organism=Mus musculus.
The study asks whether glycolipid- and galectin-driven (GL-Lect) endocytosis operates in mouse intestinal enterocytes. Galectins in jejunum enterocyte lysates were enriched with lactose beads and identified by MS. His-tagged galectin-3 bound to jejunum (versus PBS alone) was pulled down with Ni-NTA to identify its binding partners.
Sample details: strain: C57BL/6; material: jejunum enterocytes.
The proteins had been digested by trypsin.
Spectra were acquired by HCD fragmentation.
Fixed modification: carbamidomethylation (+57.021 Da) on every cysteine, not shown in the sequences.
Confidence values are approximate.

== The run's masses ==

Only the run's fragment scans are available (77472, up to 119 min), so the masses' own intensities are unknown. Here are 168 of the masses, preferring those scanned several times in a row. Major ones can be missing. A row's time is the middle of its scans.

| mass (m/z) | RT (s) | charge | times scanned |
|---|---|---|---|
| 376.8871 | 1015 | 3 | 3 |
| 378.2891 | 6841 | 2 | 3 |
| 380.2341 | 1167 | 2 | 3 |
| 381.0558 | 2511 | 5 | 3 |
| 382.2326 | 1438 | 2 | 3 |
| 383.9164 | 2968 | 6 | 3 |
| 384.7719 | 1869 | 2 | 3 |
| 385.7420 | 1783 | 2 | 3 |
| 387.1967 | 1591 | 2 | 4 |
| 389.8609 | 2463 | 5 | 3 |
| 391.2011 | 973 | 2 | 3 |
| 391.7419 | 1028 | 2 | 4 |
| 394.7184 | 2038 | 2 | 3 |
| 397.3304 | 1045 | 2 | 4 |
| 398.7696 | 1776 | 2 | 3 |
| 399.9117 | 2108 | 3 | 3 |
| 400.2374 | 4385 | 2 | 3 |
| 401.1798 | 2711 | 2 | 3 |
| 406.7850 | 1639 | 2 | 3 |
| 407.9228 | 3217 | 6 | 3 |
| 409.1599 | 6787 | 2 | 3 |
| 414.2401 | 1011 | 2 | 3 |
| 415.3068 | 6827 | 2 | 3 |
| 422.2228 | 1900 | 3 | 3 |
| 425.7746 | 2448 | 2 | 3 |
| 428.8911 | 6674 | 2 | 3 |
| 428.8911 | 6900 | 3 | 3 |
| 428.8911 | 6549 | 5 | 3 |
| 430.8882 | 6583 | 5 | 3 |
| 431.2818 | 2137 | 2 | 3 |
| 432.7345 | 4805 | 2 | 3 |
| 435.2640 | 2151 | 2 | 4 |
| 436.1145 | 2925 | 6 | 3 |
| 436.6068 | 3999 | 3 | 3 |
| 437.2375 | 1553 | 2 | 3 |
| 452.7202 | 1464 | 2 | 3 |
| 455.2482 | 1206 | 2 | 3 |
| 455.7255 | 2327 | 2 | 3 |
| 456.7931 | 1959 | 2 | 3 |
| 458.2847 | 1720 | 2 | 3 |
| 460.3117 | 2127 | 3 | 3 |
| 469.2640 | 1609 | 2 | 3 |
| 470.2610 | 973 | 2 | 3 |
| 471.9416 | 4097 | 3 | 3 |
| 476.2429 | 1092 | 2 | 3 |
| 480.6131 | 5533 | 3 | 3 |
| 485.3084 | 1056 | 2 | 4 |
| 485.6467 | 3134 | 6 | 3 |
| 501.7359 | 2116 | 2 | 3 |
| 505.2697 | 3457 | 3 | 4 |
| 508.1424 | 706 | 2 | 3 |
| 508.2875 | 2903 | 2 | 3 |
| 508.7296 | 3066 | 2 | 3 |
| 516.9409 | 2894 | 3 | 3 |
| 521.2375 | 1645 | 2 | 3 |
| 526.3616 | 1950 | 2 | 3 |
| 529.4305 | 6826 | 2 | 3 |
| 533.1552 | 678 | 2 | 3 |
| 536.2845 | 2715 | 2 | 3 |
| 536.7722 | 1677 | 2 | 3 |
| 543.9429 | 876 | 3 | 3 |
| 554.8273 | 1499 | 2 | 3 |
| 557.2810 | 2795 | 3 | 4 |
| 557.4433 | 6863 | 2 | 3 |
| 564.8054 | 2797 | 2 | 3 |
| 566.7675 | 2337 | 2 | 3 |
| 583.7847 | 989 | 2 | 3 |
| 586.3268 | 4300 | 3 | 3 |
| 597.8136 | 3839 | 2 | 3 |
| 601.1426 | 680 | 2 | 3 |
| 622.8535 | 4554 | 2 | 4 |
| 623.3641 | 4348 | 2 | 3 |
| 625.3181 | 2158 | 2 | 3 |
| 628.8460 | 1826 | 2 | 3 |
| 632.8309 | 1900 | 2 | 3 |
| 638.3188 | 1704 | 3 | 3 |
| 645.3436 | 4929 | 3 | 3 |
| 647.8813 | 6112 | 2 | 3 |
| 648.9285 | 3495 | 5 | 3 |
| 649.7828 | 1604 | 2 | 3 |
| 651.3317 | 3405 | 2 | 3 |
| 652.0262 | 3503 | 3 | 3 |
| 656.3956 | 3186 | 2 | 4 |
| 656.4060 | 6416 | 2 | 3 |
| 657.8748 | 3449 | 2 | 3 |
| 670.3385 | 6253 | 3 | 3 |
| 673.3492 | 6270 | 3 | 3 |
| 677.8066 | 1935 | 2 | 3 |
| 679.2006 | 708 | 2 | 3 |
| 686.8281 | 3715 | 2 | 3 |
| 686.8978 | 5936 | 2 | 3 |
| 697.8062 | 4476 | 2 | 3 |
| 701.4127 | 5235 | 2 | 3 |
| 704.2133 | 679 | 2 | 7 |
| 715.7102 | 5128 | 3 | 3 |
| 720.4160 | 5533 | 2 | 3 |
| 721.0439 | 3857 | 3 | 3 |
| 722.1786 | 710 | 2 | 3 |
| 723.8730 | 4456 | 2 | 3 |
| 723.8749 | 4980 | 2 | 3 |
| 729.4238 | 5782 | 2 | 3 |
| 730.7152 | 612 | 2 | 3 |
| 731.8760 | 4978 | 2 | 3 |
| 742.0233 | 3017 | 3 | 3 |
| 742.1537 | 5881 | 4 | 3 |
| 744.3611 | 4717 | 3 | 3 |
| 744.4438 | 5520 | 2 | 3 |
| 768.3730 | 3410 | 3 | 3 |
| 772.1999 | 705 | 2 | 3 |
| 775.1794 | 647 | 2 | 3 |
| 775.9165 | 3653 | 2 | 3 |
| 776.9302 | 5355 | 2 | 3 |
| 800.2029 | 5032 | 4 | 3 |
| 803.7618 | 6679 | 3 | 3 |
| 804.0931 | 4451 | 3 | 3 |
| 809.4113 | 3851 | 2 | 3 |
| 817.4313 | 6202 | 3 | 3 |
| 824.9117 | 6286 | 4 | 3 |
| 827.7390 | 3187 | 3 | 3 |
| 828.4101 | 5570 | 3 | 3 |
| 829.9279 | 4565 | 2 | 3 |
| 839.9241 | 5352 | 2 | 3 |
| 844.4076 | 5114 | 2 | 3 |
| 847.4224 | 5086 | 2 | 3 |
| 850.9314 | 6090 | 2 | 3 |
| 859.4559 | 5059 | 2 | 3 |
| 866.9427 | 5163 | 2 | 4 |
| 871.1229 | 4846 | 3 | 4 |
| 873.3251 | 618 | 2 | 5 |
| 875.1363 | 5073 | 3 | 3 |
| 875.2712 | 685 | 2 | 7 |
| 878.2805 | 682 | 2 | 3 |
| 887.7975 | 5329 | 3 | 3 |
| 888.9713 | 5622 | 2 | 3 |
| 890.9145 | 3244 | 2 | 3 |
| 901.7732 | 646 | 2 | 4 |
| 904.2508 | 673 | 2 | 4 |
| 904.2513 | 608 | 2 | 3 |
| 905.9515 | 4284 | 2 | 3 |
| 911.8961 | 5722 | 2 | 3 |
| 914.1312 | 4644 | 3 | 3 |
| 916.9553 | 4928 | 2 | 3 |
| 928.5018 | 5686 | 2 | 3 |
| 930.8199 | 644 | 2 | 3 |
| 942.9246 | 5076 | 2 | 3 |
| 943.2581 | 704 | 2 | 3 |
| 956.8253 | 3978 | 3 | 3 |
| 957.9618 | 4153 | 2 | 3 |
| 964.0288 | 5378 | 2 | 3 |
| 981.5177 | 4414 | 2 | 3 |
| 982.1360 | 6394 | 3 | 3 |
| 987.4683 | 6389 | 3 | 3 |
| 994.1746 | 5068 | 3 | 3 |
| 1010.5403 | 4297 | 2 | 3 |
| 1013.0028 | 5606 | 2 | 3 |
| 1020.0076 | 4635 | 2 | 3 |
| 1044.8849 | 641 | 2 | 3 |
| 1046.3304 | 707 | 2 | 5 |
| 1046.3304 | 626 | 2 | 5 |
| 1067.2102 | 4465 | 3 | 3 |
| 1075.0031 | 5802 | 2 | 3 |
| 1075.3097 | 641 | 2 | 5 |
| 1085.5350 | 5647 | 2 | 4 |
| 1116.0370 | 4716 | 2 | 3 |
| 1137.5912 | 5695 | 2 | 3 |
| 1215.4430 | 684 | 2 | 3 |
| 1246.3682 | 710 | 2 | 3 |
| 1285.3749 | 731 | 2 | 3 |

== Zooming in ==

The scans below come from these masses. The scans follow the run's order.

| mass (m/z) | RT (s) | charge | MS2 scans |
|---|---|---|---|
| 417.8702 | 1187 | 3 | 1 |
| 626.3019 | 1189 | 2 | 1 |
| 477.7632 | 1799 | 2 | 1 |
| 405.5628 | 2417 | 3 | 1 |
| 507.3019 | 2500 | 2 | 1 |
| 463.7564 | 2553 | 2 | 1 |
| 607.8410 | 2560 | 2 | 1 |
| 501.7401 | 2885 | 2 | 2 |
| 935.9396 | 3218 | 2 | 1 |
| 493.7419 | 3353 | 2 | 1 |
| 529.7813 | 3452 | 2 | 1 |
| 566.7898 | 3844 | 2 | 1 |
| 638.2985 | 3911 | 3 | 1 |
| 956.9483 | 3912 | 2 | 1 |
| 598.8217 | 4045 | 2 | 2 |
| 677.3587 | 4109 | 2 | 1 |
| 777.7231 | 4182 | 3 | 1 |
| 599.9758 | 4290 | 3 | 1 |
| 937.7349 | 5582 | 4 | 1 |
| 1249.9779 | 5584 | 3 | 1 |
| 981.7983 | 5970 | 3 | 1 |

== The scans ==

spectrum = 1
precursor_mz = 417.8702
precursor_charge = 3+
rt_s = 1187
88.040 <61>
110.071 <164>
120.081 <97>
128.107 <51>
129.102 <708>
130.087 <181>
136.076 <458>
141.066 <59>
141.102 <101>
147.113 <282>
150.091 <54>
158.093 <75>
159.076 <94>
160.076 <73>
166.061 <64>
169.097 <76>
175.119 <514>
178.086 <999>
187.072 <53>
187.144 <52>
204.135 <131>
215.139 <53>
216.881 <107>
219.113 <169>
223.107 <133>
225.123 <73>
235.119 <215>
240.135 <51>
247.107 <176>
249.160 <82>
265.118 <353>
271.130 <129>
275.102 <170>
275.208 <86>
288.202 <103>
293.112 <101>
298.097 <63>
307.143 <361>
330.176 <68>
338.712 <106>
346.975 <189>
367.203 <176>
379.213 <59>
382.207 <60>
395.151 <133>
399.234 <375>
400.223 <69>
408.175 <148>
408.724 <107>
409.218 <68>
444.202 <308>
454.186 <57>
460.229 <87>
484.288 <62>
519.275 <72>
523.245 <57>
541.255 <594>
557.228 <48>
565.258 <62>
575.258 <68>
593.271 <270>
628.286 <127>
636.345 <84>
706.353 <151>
Top hit: [Acetyl]-RFNDGTDEKK
Reliability: very low
Peak assignments:
* 88.040 = immonium D
* 120.081 = immonium F
* 129.102 = y1-H2O
* 130.087 = y1-NH3
* 147.113 = y1
* 275.208 = y2
* 330.176 = y6-H2O(2+)
* 460.229 = b3
* 519.275 = y4
* 575.258 = b4

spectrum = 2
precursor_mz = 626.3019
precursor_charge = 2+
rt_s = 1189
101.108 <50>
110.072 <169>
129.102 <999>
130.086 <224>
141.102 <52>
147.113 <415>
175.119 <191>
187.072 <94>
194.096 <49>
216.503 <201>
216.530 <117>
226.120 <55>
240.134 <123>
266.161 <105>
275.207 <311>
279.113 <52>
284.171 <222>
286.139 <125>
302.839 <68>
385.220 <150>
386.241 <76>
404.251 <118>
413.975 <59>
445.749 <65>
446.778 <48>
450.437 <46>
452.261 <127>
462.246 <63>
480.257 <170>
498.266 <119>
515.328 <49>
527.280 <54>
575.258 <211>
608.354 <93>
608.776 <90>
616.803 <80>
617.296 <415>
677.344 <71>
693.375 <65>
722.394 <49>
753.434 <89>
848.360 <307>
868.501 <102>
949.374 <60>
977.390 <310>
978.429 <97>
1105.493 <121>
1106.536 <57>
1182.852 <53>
Top hit: [Acetyl]-RFNDGTDEKK
Reliability: very low
Peak assignments:
* 101.108 = immonium K
* 129.102 = y1-H2O
* 130.086 = y1-NH3
* 147.113 = y1
* 275.207 = y2
* 386.241 = y3-H2O
* 404.251 = y3
* 575.258 = b4
* 617.296 = precursor-H2O(2+)
* 677.344 = y6
* 848.360 = b7
* 977.390 = b8
* 1105.493 = b9

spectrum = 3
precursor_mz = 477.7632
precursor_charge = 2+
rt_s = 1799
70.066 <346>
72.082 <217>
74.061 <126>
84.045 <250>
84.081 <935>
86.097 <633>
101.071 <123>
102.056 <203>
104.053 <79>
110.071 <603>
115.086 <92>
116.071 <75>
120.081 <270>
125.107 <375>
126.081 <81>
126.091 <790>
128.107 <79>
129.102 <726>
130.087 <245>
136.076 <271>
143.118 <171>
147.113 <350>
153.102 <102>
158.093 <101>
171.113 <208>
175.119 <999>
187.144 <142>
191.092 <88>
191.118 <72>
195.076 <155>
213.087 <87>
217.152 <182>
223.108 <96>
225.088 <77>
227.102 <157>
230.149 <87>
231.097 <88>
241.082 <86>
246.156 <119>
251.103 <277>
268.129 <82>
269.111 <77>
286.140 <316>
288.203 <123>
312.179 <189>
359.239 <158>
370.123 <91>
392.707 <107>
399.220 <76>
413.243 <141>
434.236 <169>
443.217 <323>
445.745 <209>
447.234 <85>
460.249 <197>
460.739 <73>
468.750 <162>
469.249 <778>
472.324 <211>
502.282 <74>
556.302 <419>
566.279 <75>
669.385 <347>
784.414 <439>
Top hit: [Acetyl]-KDILMHR
Reliability: fairly high
Peak assignments:
* 84.081 = immonium K-NH3
* 86.097 = immonium L/I
* 104.053 = immonium M
* 110.071 = immonium H
* 143.118 = a1
* 158.093 = y1-NH3
* 171.113 = b1
* 175.119 = y1
* 268.129 = b2-H2O
* 269.111 = b2-NH3
* 286.140 = b2
* 312.179 = y2
* 392.707 = y6(2+)
* 399.220 = b3
* 443.217 = y3
* 469.249 = precursor-NH3(2+)
* 556.302 = y4
* 669.385 = y5
* 784.414 = y6

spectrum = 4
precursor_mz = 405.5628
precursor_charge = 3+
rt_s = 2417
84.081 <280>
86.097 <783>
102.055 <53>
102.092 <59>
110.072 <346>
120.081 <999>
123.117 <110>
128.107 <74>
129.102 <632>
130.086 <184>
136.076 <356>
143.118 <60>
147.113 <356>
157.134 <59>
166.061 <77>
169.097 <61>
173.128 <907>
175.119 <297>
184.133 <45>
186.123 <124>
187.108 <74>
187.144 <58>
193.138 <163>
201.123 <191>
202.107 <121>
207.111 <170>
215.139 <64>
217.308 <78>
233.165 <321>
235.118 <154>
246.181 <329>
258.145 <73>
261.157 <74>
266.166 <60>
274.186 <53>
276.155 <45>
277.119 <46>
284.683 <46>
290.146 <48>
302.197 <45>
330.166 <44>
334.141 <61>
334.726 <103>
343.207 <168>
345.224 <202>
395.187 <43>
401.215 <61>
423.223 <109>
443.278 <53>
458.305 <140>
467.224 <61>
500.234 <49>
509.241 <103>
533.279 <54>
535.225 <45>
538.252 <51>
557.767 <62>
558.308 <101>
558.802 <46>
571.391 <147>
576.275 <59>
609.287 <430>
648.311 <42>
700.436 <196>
Top hit: VDN[Deamidated]GKELIAVR
Reliability: fairly high
Peak assignments:
* 84.081 = immonium K-NH3
* 86.097 = immonium L/I
* 102.055 = immonium E
* 175.119 = y1
* 187.108 = a2
* 274.186 = y2
* 345.224 = y3
* 443.278 = y8(2+)
* 458.305 = y4
* 558.308 = y10(2+)
* 571.391 = y5
* 700.436 = y6

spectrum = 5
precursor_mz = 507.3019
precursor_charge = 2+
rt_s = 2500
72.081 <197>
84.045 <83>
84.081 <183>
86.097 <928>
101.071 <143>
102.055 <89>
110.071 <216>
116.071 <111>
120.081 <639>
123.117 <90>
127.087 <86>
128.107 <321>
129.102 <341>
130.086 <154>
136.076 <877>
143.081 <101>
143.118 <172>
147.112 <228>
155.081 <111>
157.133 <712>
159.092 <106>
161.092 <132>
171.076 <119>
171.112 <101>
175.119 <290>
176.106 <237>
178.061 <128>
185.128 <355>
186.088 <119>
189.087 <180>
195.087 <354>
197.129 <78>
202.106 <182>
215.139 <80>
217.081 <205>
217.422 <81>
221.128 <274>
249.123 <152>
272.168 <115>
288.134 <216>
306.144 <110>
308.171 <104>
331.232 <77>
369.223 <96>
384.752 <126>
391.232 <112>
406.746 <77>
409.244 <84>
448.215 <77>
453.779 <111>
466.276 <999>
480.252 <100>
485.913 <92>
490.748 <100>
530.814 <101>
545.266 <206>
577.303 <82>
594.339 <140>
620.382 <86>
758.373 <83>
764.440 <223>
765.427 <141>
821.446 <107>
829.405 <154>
Top hit: STGPQVILAK
Reliability: fairly high
Peak assignments:
* 72.081 = immonium V
* 84.045 = immonium Q-NH3
* 84.081 = immonium K-NH3
* 86.097 = immonium L/I
* 101.071 = immonium Q
* 129.102 = y1-H2O
* 130.086 = y1-NH3
* 147.112 = y1
* 161.092 = a2
* 171.076 = b2-H2O
* 189.087 = b2
* 331.232 = y3
* 384.752 = y7(2+)
Likely co-fragmented peptide: FTGLQPPPR, charge 2, m/z 506.78; its peaks: y1 175.119, b2 249.123, b3 306.144, y3 369.223, y4 466.276, y5 594.339, y7 764.440

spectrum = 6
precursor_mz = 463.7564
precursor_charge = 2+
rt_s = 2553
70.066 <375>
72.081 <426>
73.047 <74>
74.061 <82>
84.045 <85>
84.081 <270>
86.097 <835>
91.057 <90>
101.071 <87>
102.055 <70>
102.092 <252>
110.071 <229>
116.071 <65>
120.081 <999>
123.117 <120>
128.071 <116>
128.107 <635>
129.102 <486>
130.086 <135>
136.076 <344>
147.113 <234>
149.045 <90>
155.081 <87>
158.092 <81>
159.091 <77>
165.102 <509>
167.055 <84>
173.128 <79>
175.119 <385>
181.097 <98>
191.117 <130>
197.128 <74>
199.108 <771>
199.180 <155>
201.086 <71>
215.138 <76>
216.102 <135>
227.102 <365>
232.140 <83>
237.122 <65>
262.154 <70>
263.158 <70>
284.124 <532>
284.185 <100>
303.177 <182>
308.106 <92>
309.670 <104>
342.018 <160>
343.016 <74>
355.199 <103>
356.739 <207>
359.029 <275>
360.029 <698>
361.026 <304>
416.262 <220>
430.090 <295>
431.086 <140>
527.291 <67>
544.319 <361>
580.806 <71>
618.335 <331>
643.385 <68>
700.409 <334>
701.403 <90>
Top hit: [Delta:H(2)C(2)]-EAGVQIAGR
Reliability: fairly high
Peak assignments:
* 72.081 = immonium V
* 84.045 = immonium E-H2O
* 86.097 = immonium L/I
* 101.071 = immonium Q
* 102.055 = immonium E
* 128.071 = a1
* 158.092 = y1-NH3
* 175.119 = y1
* 199.108 = a2
* 227.102 = b2
* 232.140 = y2
* 284.124 = b3
* 303.177 = y3
* 416.262 = y4
* 527.291 = y5-NH3
* 544.319 = y5
* 643.385 = y6
* 700.409 = y7

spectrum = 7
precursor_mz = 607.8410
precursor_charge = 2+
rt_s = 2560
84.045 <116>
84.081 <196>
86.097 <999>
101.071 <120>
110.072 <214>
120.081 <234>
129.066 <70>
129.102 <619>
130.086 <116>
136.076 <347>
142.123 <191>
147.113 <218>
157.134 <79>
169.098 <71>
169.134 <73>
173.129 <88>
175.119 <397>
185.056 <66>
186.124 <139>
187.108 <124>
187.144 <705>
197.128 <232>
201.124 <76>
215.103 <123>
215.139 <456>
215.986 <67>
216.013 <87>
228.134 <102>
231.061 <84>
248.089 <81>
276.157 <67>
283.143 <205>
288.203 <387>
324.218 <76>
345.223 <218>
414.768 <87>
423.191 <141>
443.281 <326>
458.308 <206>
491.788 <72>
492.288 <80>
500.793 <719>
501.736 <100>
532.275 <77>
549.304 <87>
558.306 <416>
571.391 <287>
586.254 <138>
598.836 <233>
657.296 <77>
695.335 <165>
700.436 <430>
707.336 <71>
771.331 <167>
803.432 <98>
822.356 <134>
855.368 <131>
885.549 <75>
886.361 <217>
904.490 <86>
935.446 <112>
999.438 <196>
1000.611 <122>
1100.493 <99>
The same neutral mass as scan 4, at another charge, but 2 min later. Shared peaks include scan 4's y1, y3, y4, y5, y6, y8(2+) and y10(2+).
Top hit: VDN[Deamidated]GKELIAVR
Reliability: high
Peak assignments:
* 84.045 = immonium E-H2O
* 84.081 = immonium K-NH3
* 86.097 = immonium L/I
* 175.119 = y1
* 187.108 = a2
* 215.103 = b2
* 345.223 = y3
* 414.768 = y7(2+)
* 443.281 = y8(2+)
* 458.308 = y4
* 491.788 = y9-H2O(2+)
* 492.288 = y9-H2O(2+)+i
* 500.793 = y9(2+)
* 549.304 = y10-H2O(2+)
* 558.306 = y10(2+)
* 571.391 = y5
* 598.836 = precursor-H2O(2+)
* 700.436 = y6
* 885.549 = y8

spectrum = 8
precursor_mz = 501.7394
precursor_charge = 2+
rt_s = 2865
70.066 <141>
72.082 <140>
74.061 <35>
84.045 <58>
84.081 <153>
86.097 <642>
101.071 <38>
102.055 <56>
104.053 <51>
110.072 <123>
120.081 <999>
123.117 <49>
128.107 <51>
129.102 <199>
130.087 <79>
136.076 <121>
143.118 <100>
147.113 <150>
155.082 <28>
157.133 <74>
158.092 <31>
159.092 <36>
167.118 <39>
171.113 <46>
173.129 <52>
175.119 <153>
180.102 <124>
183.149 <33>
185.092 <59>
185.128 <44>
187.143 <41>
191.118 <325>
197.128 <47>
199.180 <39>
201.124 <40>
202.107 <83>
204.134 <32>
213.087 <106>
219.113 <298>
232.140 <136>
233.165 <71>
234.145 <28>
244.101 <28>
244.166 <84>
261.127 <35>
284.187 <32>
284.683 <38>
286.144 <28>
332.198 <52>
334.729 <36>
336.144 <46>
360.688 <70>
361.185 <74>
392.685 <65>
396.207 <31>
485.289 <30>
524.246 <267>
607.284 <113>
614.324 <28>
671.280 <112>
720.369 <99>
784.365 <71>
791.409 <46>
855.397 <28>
Top hit: FALM[Oxidation]YEGR
Reliability: high
Peak assignments:
* 84.045 = immonium E-H2O
* 86.097 = immonium L/I
* 102.055 = immonium E
* 104.053 = immonium M
* 120.081 = immonium F
* 136.076 = immonium Y
* 157.133 = int AL-CO
* 158.092 = y1-NH3
* 175.119 = y1
* 185.128 = int AL
* 191.118 = a2
* 219.113 = b2
* 232.140 = y2
* 261.127 = int LM[Oxidation]
* 332.198 = b3
* 336.144 = y5(2+)
* 360.688 = y6-CH4SO(2+)
* 361.185 = y3
* 392.685 = y6(2+)
* 524.246 = y4
* 607.284 = y5-CH4SO
* 671.280 = y5
* 720.369 = y6-CH4SO
* 784.365 = y6
* 791.409 = y7-CH4SO
* 855.397 = y7

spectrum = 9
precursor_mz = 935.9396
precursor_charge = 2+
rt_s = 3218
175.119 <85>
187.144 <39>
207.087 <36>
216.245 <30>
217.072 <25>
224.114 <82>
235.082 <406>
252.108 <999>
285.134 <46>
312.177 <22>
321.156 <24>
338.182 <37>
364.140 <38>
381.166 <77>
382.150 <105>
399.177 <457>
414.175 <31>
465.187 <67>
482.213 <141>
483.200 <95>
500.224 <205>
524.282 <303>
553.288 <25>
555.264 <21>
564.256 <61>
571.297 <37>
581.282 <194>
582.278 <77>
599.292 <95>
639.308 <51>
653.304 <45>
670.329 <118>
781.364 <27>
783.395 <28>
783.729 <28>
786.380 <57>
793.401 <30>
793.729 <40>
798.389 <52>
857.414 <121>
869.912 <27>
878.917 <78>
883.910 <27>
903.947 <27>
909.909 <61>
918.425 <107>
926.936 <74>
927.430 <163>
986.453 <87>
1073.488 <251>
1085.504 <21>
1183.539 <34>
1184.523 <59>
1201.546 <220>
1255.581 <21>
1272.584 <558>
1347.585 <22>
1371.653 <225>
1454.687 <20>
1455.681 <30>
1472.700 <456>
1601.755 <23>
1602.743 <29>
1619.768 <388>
Top hit: NHFTVAQSEAFDSVYR
Reliability: high
Peak assignments:
* 175.119 = y1
* 224.114 = a2
* 235.082 = b2-NH3
* 252.108 = b2
* 285.134 = int HF
* 321.156 = y2-NH3
* 338.182 = y2
* 381.166 = b3-H2O
* 382.150 = b3-NH3
* 399.177 = b3
* 482.213 = b4-H2O
* 483.200 = b4-NH3
* 500.224 = b4
* 524.282 = y4
* 571.297 = a5
* 581.282 = b5-H2O
* 599.292 = b5
* 639.308 = y5
* 653.304 = b6-NH3
* 670.329 = b6
* 781.364 = b7-NH3
* 786.380 = y6
* 798.389 = b7
* 857.414 = y7
* 869.912 = y15-H2O(2+)
* 878.917 = y15(2+)
* 926.936 = precursor-H2O(2+)
* 927.430 = precursor-NH3(2+)
* 986.453 = y8
* 1073.488 = y9
* 1085.504 = b10
* 1183.539 = y10-H2O
* 1184.523 = y10-NH3
* 1201.546 = y10
* 1272.584 = y11
* 1347.585 = b12
* 1371.653 = y12
* 1454.687 = y13-H2O
* 1455.681 = y13-NH3
* 1472.700 = y13
* 1601.755 = y14-H2O
* 1602.743 = y14-NH3
* 1619.768 = y14

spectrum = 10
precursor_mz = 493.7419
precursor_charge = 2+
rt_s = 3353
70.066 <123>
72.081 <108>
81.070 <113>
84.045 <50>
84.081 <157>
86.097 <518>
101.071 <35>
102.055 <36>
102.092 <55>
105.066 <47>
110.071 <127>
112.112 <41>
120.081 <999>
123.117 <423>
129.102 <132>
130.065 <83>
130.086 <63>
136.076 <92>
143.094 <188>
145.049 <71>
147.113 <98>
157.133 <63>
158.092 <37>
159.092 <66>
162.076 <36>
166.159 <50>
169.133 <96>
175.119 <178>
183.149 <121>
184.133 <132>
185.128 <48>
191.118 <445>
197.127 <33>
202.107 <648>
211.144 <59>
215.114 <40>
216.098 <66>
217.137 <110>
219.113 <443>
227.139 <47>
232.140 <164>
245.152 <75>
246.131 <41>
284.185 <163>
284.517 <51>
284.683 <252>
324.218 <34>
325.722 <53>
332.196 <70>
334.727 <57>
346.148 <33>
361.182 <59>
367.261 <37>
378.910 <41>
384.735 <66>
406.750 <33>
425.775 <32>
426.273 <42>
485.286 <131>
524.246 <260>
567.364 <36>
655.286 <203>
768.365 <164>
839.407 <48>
Relative to scan 8, this peptide measures about 16.00 Da lighter. The peaks in common include scan 8's b2, b3, y1, y2, y3 and y4. Moved by the same mass: scan 8's y5 to 655.286, y6 to 768.365, y7 to 839.407.
Top hit: FALMYEGR
Reliability: high
Peak assignments:
* 84.045 = immonium E-H2O
* 86.097 = immonium L/I
* 102.055 = immonium E
* 120.081 = immonium F
* 136.076 = immonium Y
* 157.133 = int AL-CO
* 158.092 = y1-NH3
* 175.119 = y1
* 185.128 = int AL
* 191.118 = a2
* 215.114 = y2-NH3
* 219.113 = b2
* 232.140 = y2
* 332.196 = b3
* 361.182 = y3
* 524.246 = y4
* 655.286 = y5
* 768.365 = y6
* 839.407 = y7

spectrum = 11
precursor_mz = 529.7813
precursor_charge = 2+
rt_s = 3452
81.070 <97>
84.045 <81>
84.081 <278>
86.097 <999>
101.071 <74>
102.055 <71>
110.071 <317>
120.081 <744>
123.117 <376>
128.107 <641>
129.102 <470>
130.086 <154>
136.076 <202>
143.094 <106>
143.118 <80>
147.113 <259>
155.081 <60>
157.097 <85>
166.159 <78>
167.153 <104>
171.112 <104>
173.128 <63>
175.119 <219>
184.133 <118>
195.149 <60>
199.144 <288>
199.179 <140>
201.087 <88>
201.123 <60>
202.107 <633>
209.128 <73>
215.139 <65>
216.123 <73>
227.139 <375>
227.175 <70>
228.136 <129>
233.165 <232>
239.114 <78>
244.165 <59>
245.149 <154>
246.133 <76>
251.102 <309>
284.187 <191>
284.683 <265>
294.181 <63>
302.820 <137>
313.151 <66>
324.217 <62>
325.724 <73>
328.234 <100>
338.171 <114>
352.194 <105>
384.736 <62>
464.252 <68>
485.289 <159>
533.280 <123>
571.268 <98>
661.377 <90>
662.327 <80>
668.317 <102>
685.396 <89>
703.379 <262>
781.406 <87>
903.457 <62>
Top hit: [Acetyl]-LAEPSQMLK
Reliability: medium
Peak assignments:
* 84.045 = immonium E-H2O
* 84.081 = immonium K-NH3
* 86.097 = immonium L/I
* 101.071 = immonium Q
* 102.055 = immonium E
* 128.107 = a1
* 129.102 = y1-H2O
* 130.086 = y1-NH3
* 147.113 = y1
* 199.144 = a2
* 209.128 = b2-H2O
* 227.139 = b2
* 313.151 = int PSQ
* 338.171 = b3-H2O
* 352.194 = y6(2+)
* 668.317 = b6
* 703.379 = y6
* 903.457 = y8

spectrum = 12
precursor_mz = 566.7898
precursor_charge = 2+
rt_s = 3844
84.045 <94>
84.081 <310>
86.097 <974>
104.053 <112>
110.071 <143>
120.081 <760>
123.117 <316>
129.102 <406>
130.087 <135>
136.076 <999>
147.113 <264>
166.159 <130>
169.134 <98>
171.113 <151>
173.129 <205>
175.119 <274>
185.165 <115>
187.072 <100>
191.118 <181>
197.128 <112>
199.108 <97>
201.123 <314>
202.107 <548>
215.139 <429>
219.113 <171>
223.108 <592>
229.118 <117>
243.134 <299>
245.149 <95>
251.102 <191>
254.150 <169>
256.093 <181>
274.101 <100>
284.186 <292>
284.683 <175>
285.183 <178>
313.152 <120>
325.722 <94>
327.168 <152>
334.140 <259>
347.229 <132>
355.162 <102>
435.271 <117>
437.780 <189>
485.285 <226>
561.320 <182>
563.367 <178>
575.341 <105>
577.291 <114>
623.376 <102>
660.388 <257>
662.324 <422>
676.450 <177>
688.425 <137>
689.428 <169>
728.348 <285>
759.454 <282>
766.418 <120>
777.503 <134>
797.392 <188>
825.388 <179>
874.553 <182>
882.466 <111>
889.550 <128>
Top hit: SYMQYLSLK
Reliability: fairly high
Peak assignments:
* 84.045 = immonium Q-NH3
* 84.081 = immonium K-NH3
* 86.097 = immonium L/I
* 104.053 = immonium M
* 129.102 = y1-H2O
* 130.087 = y1-NH3
* 136.076 = immonium Y
* 147.113 = y1
* 223.108 = a2
* 251.102 = b2
* 347.229 = y3
* 623.376 = y5

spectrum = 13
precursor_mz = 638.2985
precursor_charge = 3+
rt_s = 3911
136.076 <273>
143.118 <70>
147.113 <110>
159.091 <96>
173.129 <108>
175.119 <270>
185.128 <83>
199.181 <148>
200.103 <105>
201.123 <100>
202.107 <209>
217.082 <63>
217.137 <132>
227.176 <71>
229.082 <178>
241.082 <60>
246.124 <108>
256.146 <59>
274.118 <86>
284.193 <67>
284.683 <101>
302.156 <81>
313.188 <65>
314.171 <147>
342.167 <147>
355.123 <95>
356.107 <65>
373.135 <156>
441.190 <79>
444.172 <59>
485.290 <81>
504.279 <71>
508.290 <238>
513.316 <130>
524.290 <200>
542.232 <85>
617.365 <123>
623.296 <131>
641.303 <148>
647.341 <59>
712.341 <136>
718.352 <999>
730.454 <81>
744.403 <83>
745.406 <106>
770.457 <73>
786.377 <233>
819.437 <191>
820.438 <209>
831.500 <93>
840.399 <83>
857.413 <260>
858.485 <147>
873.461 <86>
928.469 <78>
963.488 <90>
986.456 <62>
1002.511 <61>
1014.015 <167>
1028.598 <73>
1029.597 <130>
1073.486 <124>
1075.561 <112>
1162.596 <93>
Relative to scan 9, the neutral mass is about 42.01 Da heavier. The peaks in common include scan 9's y1, y6, y7, y8 and y9. Shifted by that mass: scan 9's b3 to 441.190, b4 to 542.232, b5 to 641.303, b6 to 712.341, b7 to 840.399.
Top hit: [Acetyl]-NHFTVAQSEAFDSVYR
Reliability: fairly high
Peak assignments:
* 136.076 = immonium Y
* 175.119 = y1
* 441.190 = b3
* 542.232 = b4
* 623.296 = b5-H2O
* 641.303 = b5
* 712.341 = b6
* 786.377 = y6
* 840.399 = b7
* 857.413 = y7
* 986.456 = y8
* 1073.486 = y9

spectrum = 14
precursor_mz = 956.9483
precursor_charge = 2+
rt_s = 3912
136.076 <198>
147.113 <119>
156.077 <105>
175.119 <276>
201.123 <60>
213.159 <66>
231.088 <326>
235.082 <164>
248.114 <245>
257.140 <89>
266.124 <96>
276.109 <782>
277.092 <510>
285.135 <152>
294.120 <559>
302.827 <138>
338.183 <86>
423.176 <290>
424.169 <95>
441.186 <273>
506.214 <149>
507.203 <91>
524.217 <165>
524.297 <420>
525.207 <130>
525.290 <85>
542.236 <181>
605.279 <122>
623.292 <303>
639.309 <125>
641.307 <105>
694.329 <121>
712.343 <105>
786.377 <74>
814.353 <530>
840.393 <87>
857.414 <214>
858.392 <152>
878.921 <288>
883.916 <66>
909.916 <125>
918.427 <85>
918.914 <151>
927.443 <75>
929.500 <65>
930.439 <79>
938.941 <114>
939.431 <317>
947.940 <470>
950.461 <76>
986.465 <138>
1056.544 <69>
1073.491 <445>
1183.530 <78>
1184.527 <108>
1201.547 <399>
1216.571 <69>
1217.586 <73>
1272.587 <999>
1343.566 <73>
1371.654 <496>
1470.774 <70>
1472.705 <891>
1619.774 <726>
The same neutral mass as scan 13, at another charge and at about the same time. Shared peaks include that scan's b5, b6, b7, y1, y6, y7, y8 and y9.
Top hit: [Acetyl]-NHFTVAQSEAFDSVYR
Reliability: fairly high
Peak assignments:
* 136.076 = immonium Y
* 175.119 = y1
* 201.123 = int TV
* 257.140 = int HF-CO
* 266.124 = a2
* 276.109 = b2-H2O
* 277.092 = b2-NH3
* 285.135 = int HF
* 294.120 = b2
* 338.183 = y2
* 423.176 = b3-H2O
* 441.186 = b3
* 525.207 = b4-NH3
* 542.236 = b4
* 623.292 = b5-H2O
* 639.309 = y5
* 641.307 = b5
* 694.329 = b6-H2O
* 712.343 = b6
* 786.377 = y6
* 840.393 = b7
* 857.414 = y7
* 878.921 = y15(2+)
* 927.443 = b8
* 947.940 = precursor-H2O(2+)
* 986.465 = y8
* 1073.491 = y9
* 1183.530 = y10-H2O
* 1184.527 = y10-NH3
* 1201.547 = y10
* 1272.587 = y11
* 1371.654 = y12
* 1472.705 = y13
* 1619.774 = y14

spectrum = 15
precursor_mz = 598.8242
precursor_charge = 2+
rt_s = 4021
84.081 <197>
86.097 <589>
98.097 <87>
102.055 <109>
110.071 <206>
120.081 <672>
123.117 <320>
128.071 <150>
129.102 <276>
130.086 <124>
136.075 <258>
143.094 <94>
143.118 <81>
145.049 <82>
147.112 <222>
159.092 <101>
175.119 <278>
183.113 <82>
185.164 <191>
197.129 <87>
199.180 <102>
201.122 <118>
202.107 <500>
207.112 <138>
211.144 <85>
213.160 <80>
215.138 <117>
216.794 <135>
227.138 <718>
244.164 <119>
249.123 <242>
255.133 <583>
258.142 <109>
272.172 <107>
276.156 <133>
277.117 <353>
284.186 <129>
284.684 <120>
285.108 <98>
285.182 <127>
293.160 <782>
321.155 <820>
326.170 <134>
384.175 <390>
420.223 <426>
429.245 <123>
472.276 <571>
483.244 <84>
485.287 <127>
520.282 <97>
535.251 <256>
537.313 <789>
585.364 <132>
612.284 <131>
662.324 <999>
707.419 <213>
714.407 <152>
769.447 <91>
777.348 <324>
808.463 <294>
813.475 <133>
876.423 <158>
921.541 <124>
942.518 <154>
Top hit: [Delta:H(2)C(2)]-VEEVELPVEK
Reliability: fairly high
Peak assignments:
* 84.081 = immonium K-NH3
* 86.097 = immonium L/I
* 98.097 = a1
* 102.055 = immonium E
* 129.102 = y1-H2O
* 130.086 = y1-NH3
* 147.112 = y1
* 227.138 = a2
* 255.133 = b2
* 258.142 = y2-H2O
* 276.156 = y2
* 326.170 = int PVE
* 384.175 = b3
* 472.276 = y4
* 483.244 = b4
* 585.364 = y5
* 612.284 = b5
* 714.407 = y6
* 813.475 = y7
* 942.518 = y8

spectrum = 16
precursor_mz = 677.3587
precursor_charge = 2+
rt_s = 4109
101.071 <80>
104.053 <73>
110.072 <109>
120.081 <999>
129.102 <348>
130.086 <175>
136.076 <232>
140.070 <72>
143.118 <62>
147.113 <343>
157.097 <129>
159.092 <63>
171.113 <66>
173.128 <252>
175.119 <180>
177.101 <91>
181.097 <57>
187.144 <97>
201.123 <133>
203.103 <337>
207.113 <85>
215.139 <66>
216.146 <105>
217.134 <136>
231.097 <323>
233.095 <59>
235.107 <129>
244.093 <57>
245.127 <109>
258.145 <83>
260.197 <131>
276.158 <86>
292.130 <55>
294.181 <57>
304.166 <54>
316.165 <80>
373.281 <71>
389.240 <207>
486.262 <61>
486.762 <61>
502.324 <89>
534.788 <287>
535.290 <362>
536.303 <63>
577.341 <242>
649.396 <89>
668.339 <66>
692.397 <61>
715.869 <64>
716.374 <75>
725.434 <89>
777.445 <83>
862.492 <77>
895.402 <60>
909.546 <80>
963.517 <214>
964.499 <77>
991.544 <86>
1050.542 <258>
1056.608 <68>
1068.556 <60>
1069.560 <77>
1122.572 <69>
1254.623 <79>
Top hit: VGFSGEQFILEK
Reliability: high
Peak assignments:
* 101.071 = immonium Q
* 120.081 = immonium F
* 129.102 = a2
* 130.086 = y1-NH3
* 147.113 = y1
* 157.097 = b2
* 258.145 = y2-H2O
* 276.158 = y2
* 292.130 = int GFS
* 304.166 = b3
* 389.240 = y3
* 502.324 = y4
* 649.396 = y5
* 777.445 = y6
* 963.517 = y8
* 1050.542 = y9

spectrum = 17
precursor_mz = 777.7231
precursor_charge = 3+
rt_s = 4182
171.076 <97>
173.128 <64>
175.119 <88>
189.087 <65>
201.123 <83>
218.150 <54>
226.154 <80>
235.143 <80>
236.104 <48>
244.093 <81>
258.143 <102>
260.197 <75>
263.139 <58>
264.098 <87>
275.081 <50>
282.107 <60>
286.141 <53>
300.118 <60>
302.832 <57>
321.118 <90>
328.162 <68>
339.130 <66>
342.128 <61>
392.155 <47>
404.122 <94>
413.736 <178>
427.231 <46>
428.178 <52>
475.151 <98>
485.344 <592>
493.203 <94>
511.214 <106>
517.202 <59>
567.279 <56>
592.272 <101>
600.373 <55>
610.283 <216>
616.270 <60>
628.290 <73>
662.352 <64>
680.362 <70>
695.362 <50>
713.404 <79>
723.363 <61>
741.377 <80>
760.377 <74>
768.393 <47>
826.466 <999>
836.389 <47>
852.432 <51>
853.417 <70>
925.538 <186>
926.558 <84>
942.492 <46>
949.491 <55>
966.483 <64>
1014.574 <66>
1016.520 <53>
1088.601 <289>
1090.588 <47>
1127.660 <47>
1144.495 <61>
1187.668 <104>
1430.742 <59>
Top hit: [Acetyl]-EQGATVLCGGEVYVPEDPKLK
Reliability: fairly high
Peak assignments:
* 173.128 = int TV-CO
* 201.123 = int TV
* 226.154 = int PK
* 235.143 = int VY-CO
* 244.093 = int GGE
* 260.197 = y2
* 263.139 = int VY
* 275.081 = int CGG
* 282.107 = b2-H2O
* 286.141 = int GEV
* 300.118 = b2
* 339.130 = b3-H2O
* 342.128 = int PED
* 404.122 = int CGGE
* 413.736 = y7(2+)
* 428.178 = b4
* 485.344 = y4
* 511.214 = b5-H2O
* 567.279 = int PEDPK
* 600.373 = y5
* 610.283 = b6-H2O
* 628.290 = b6
* 680.362 = int PEDPKL
* 723.363 = b7-H2O
* 741.377 = b7
* 826.466 = y7
* 852.432 = y15(2+)
* 925.538 = y8
* 1016.520 = y19(2+)
* 1088.601 = y9
* 1144.495 = b11
* 1187.668 = y10
* 1430.742 = y13

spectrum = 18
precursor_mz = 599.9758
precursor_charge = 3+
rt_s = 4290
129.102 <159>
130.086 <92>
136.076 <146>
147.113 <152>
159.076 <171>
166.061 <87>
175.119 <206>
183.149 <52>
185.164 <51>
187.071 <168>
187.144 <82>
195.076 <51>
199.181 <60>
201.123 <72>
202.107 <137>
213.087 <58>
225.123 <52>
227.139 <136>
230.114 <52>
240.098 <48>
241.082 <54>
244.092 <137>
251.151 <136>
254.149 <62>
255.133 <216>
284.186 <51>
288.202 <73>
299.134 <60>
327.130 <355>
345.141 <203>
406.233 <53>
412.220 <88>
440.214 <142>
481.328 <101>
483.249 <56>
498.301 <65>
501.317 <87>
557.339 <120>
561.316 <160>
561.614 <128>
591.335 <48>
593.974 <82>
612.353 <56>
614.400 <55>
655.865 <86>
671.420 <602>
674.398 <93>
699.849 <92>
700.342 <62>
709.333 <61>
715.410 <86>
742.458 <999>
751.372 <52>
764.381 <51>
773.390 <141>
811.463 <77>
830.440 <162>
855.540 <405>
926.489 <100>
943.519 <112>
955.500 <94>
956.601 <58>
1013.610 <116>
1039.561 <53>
Top hit: QEETSALLDHIWVTR
Reliability: fairly high
Peak assignments:
* 175.119 = y1
* 230.114 = a2
* 240.098 = b2-H2O
* 241.082 = b2-NH3
* 406.233 = y6(2+)
* 561.316 = y4
* 593.974 = precursor-H2O(3+)
* 612.353 = y10(2+)
* 655.865 = y11(2+)
* 674.398 = y5
* 811.463 = y6
* 926.489 = y7
* 1039.561 = y8

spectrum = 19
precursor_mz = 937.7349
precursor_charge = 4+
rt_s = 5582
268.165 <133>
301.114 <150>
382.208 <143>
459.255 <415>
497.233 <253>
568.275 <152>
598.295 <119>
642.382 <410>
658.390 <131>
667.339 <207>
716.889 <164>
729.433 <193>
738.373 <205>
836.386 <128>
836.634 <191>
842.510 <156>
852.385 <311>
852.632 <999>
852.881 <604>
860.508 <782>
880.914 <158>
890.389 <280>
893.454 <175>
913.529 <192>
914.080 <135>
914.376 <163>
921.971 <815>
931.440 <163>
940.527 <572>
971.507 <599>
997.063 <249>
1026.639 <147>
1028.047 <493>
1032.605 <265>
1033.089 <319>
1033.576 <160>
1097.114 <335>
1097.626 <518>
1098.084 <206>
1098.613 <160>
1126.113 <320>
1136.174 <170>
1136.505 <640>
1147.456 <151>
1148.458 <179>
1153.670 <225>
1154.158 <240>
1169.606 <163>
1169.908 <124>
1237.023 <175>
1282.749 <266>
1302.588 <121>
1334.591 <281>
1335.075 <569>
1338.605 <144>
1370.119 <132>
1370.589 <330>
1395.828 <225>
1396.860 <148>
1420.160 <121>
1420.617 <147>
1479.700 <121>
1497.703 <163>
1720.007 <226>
Top hit: ELLTEFGYKGEETPVIVGSALCALEQRDPELGVK
Reliability: low
Peak assignments:
* 642.382 = y6
* 893.454 = y16(2+)
* 921.971 = y17(2+)
* 971.507 = y18(2+)
* 1028.047 = y19(2+)
* 1126.113 = y21(2+)
* 1479.700 = b13-H2O
* 1497.703 = b13
Likely co-fragmented peptide: MSASQLEALCPQVINAALALAAKPQSK, charge 3, m/z 937.51; its peaks: y4 459.255, y6 658.390, y8 842.510, y13 1282.749, y14 1395.828, y17 1720.007

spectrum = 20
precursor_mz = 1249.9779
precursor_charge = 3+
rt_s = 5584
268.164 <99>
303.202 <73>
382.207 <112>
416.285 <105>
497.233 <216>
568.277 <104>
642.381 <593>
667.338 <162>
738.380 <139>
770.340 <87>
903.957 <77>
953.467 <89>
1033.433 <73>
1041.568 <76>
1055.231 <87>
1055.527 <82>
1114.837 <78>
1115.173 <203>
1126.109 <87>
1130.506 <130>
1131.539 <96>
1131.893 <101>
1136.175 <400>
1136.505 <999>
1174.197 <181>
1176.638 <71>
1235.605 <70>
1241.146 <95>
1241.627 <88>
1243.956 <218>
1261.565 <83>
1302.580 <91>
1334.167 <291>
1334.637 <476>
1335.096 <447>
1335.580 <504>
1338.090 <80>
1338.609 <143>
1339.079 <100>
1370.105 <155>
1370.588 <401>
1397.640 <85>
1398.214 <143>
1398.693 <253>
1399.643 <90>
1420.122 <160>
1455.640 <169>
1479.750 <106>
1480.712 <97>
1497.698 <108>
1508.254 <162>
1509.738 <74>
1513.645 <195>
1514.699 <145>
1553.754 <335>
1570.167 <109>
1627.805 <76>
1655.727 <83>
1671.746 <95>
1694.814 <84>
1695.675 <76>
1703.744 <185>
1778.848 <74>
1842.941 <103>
Top hit: ELLTEFGYKGEETPVIVGSALCALEQRDPELGVK
Reliability: fairly high
Peak assignments:
* 303.202 = y3
* 416.285 = y4
* 642.381 = y6
* 903.957 = b16(2+)
* 953.467 = b8
* 1041.568 = y9
* 1126.109 = y21(2+)
* 1176.638 = y22(2+)
* 1241.146 = y23(2+)
* 1243.956 = precursor-H2O(3+)
* 1334.167 = y25(2+)
* 1398.214 = y26(2+)
* 1479.750 = y27(2+)
* 1480.712 = b13-NH3
* 1497.698 = b13
* 1508.254 = y28(2+)
* 1553.754 = b28(2+)
* 1842.941 = y17

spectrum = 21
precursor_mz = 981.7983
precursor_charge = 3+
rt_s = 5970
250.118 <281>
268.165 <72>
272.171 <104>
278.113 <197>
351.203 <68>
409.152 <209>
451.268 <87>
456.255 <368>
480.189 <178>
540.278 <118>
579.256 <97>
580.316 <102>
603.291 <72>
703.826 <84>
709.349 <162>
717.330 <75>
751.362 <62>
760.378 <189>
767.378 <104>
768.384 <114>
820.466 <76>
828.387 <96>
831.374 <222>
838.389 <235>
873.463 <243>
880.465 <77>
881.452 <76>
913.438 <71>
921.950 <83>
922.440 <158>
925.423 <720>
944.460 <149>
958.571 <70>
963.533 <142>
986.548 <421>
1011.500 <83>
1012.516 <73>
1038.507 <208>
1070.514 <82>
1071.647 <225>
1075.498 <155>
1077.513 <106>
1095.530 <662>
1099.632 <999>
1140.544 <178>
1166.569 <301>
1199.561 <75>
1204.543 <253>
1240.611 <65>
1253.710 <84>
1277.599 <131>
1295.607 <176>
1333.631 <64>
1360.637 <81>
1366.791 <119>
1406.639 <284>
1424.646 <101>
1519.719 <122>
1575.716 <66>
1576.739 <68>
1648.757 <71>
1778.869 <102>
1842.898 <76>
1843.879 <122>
Top hit: NYMAVLFTHAEELEEAGLSEEEYLR
Reliability: high
Peak assignments:
* 250.118 = a2
* 278.113 = b2
* 409.152 = b3
* 451.268 = y3
* 480.189 = b4
* 579.256 = b5
* 703.826 = b12(2+)
* 709.349 = y5
* 751.362 = b13-H2O(2+)
* 838.389 = y6
* 922.440 = b8-H2O
* 925.423 = y7
* 1038.507 = y8
* 1077.513 = b9
* 1095.530 = y9
* 1166.569 = y10
* 1277.599 = b11
* 1295.607 = y11
* 1333.631 = y23(2+)
* 1406.639 = b12
* 1424.646 = y12
* 1519.719 = b13
* 1648.757 = b14
Likely co-fragmented peptide: RVPFMELIIPGITNGVEM[Oxidation]LNNMPSPR, charge 3, m/z 981.18; its peaks: y2 272.171, y4 456.255, b6 760.378, b7 873.463, b8 986.548, y9 1075.498, b9 1099.632, y10 1204.543, b11 1253.710, y12 1360.637, b12 1366.791, y14 1575.716

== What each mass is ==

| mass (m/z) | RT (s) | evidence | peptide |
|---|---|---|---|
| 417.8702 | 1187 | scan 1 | [Acetyl]-RFNDGTDEKK (only a guess) |
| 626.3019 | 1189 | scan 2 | [Acetyl]-RFNDGTDEKK (only a guess) |
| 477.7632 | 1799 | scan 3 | [Acetyl]-KDILMHR |
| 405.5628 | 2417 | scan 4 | VDN[Deamidated]GKELIAVR |
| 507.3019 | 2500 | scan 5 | STGPQVILAK |
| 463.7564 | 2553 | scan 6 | [Delta:H(2)C(2)]-EAGVQIAGR |
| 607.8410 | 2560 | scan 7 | VDN[Deamidated]GKELIAVR |
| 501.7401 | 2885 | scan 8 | FALM[Oxidation]YEGR |
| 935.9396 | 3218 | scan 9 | NHFTVAQSEAFDSVYR |
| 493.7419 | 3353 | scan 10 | FALMYEGR |
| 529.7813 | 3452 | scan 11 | [Acetyl]-LAEPSQMLK (uncertain) |
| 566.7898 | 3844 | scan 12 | SYMQYLSLK |
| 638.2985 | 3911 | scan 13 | [Acetyl]-NHFTVAQSEAFDSVYR |
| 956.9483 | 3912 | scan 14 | [Acetyl]-NHFTVAQSEAFDSVYR |
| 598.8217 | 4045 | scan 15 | [Delta:H(2)C(2)]-VEEVELPVEK |
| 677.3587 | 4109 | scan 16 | VGFSGEQFILEK |
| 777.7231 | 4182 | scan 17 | [Acetyl]-EQGATVLCGGEVYVPEDPKLK |
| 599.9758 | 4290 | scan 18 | QEETSALLDHIWVTR |
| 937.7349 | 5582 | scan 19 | ELLTEFGYKGEETPVIVGSALCALEQRDPELGVK (uncertain) |
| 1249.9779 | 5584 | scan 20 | ELLTEFGYKGEETPVIVGSALCALEQRDPELGVK |
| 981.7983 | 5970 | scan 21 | NYMAVLFTHAEELEEAGLSEEEYLR |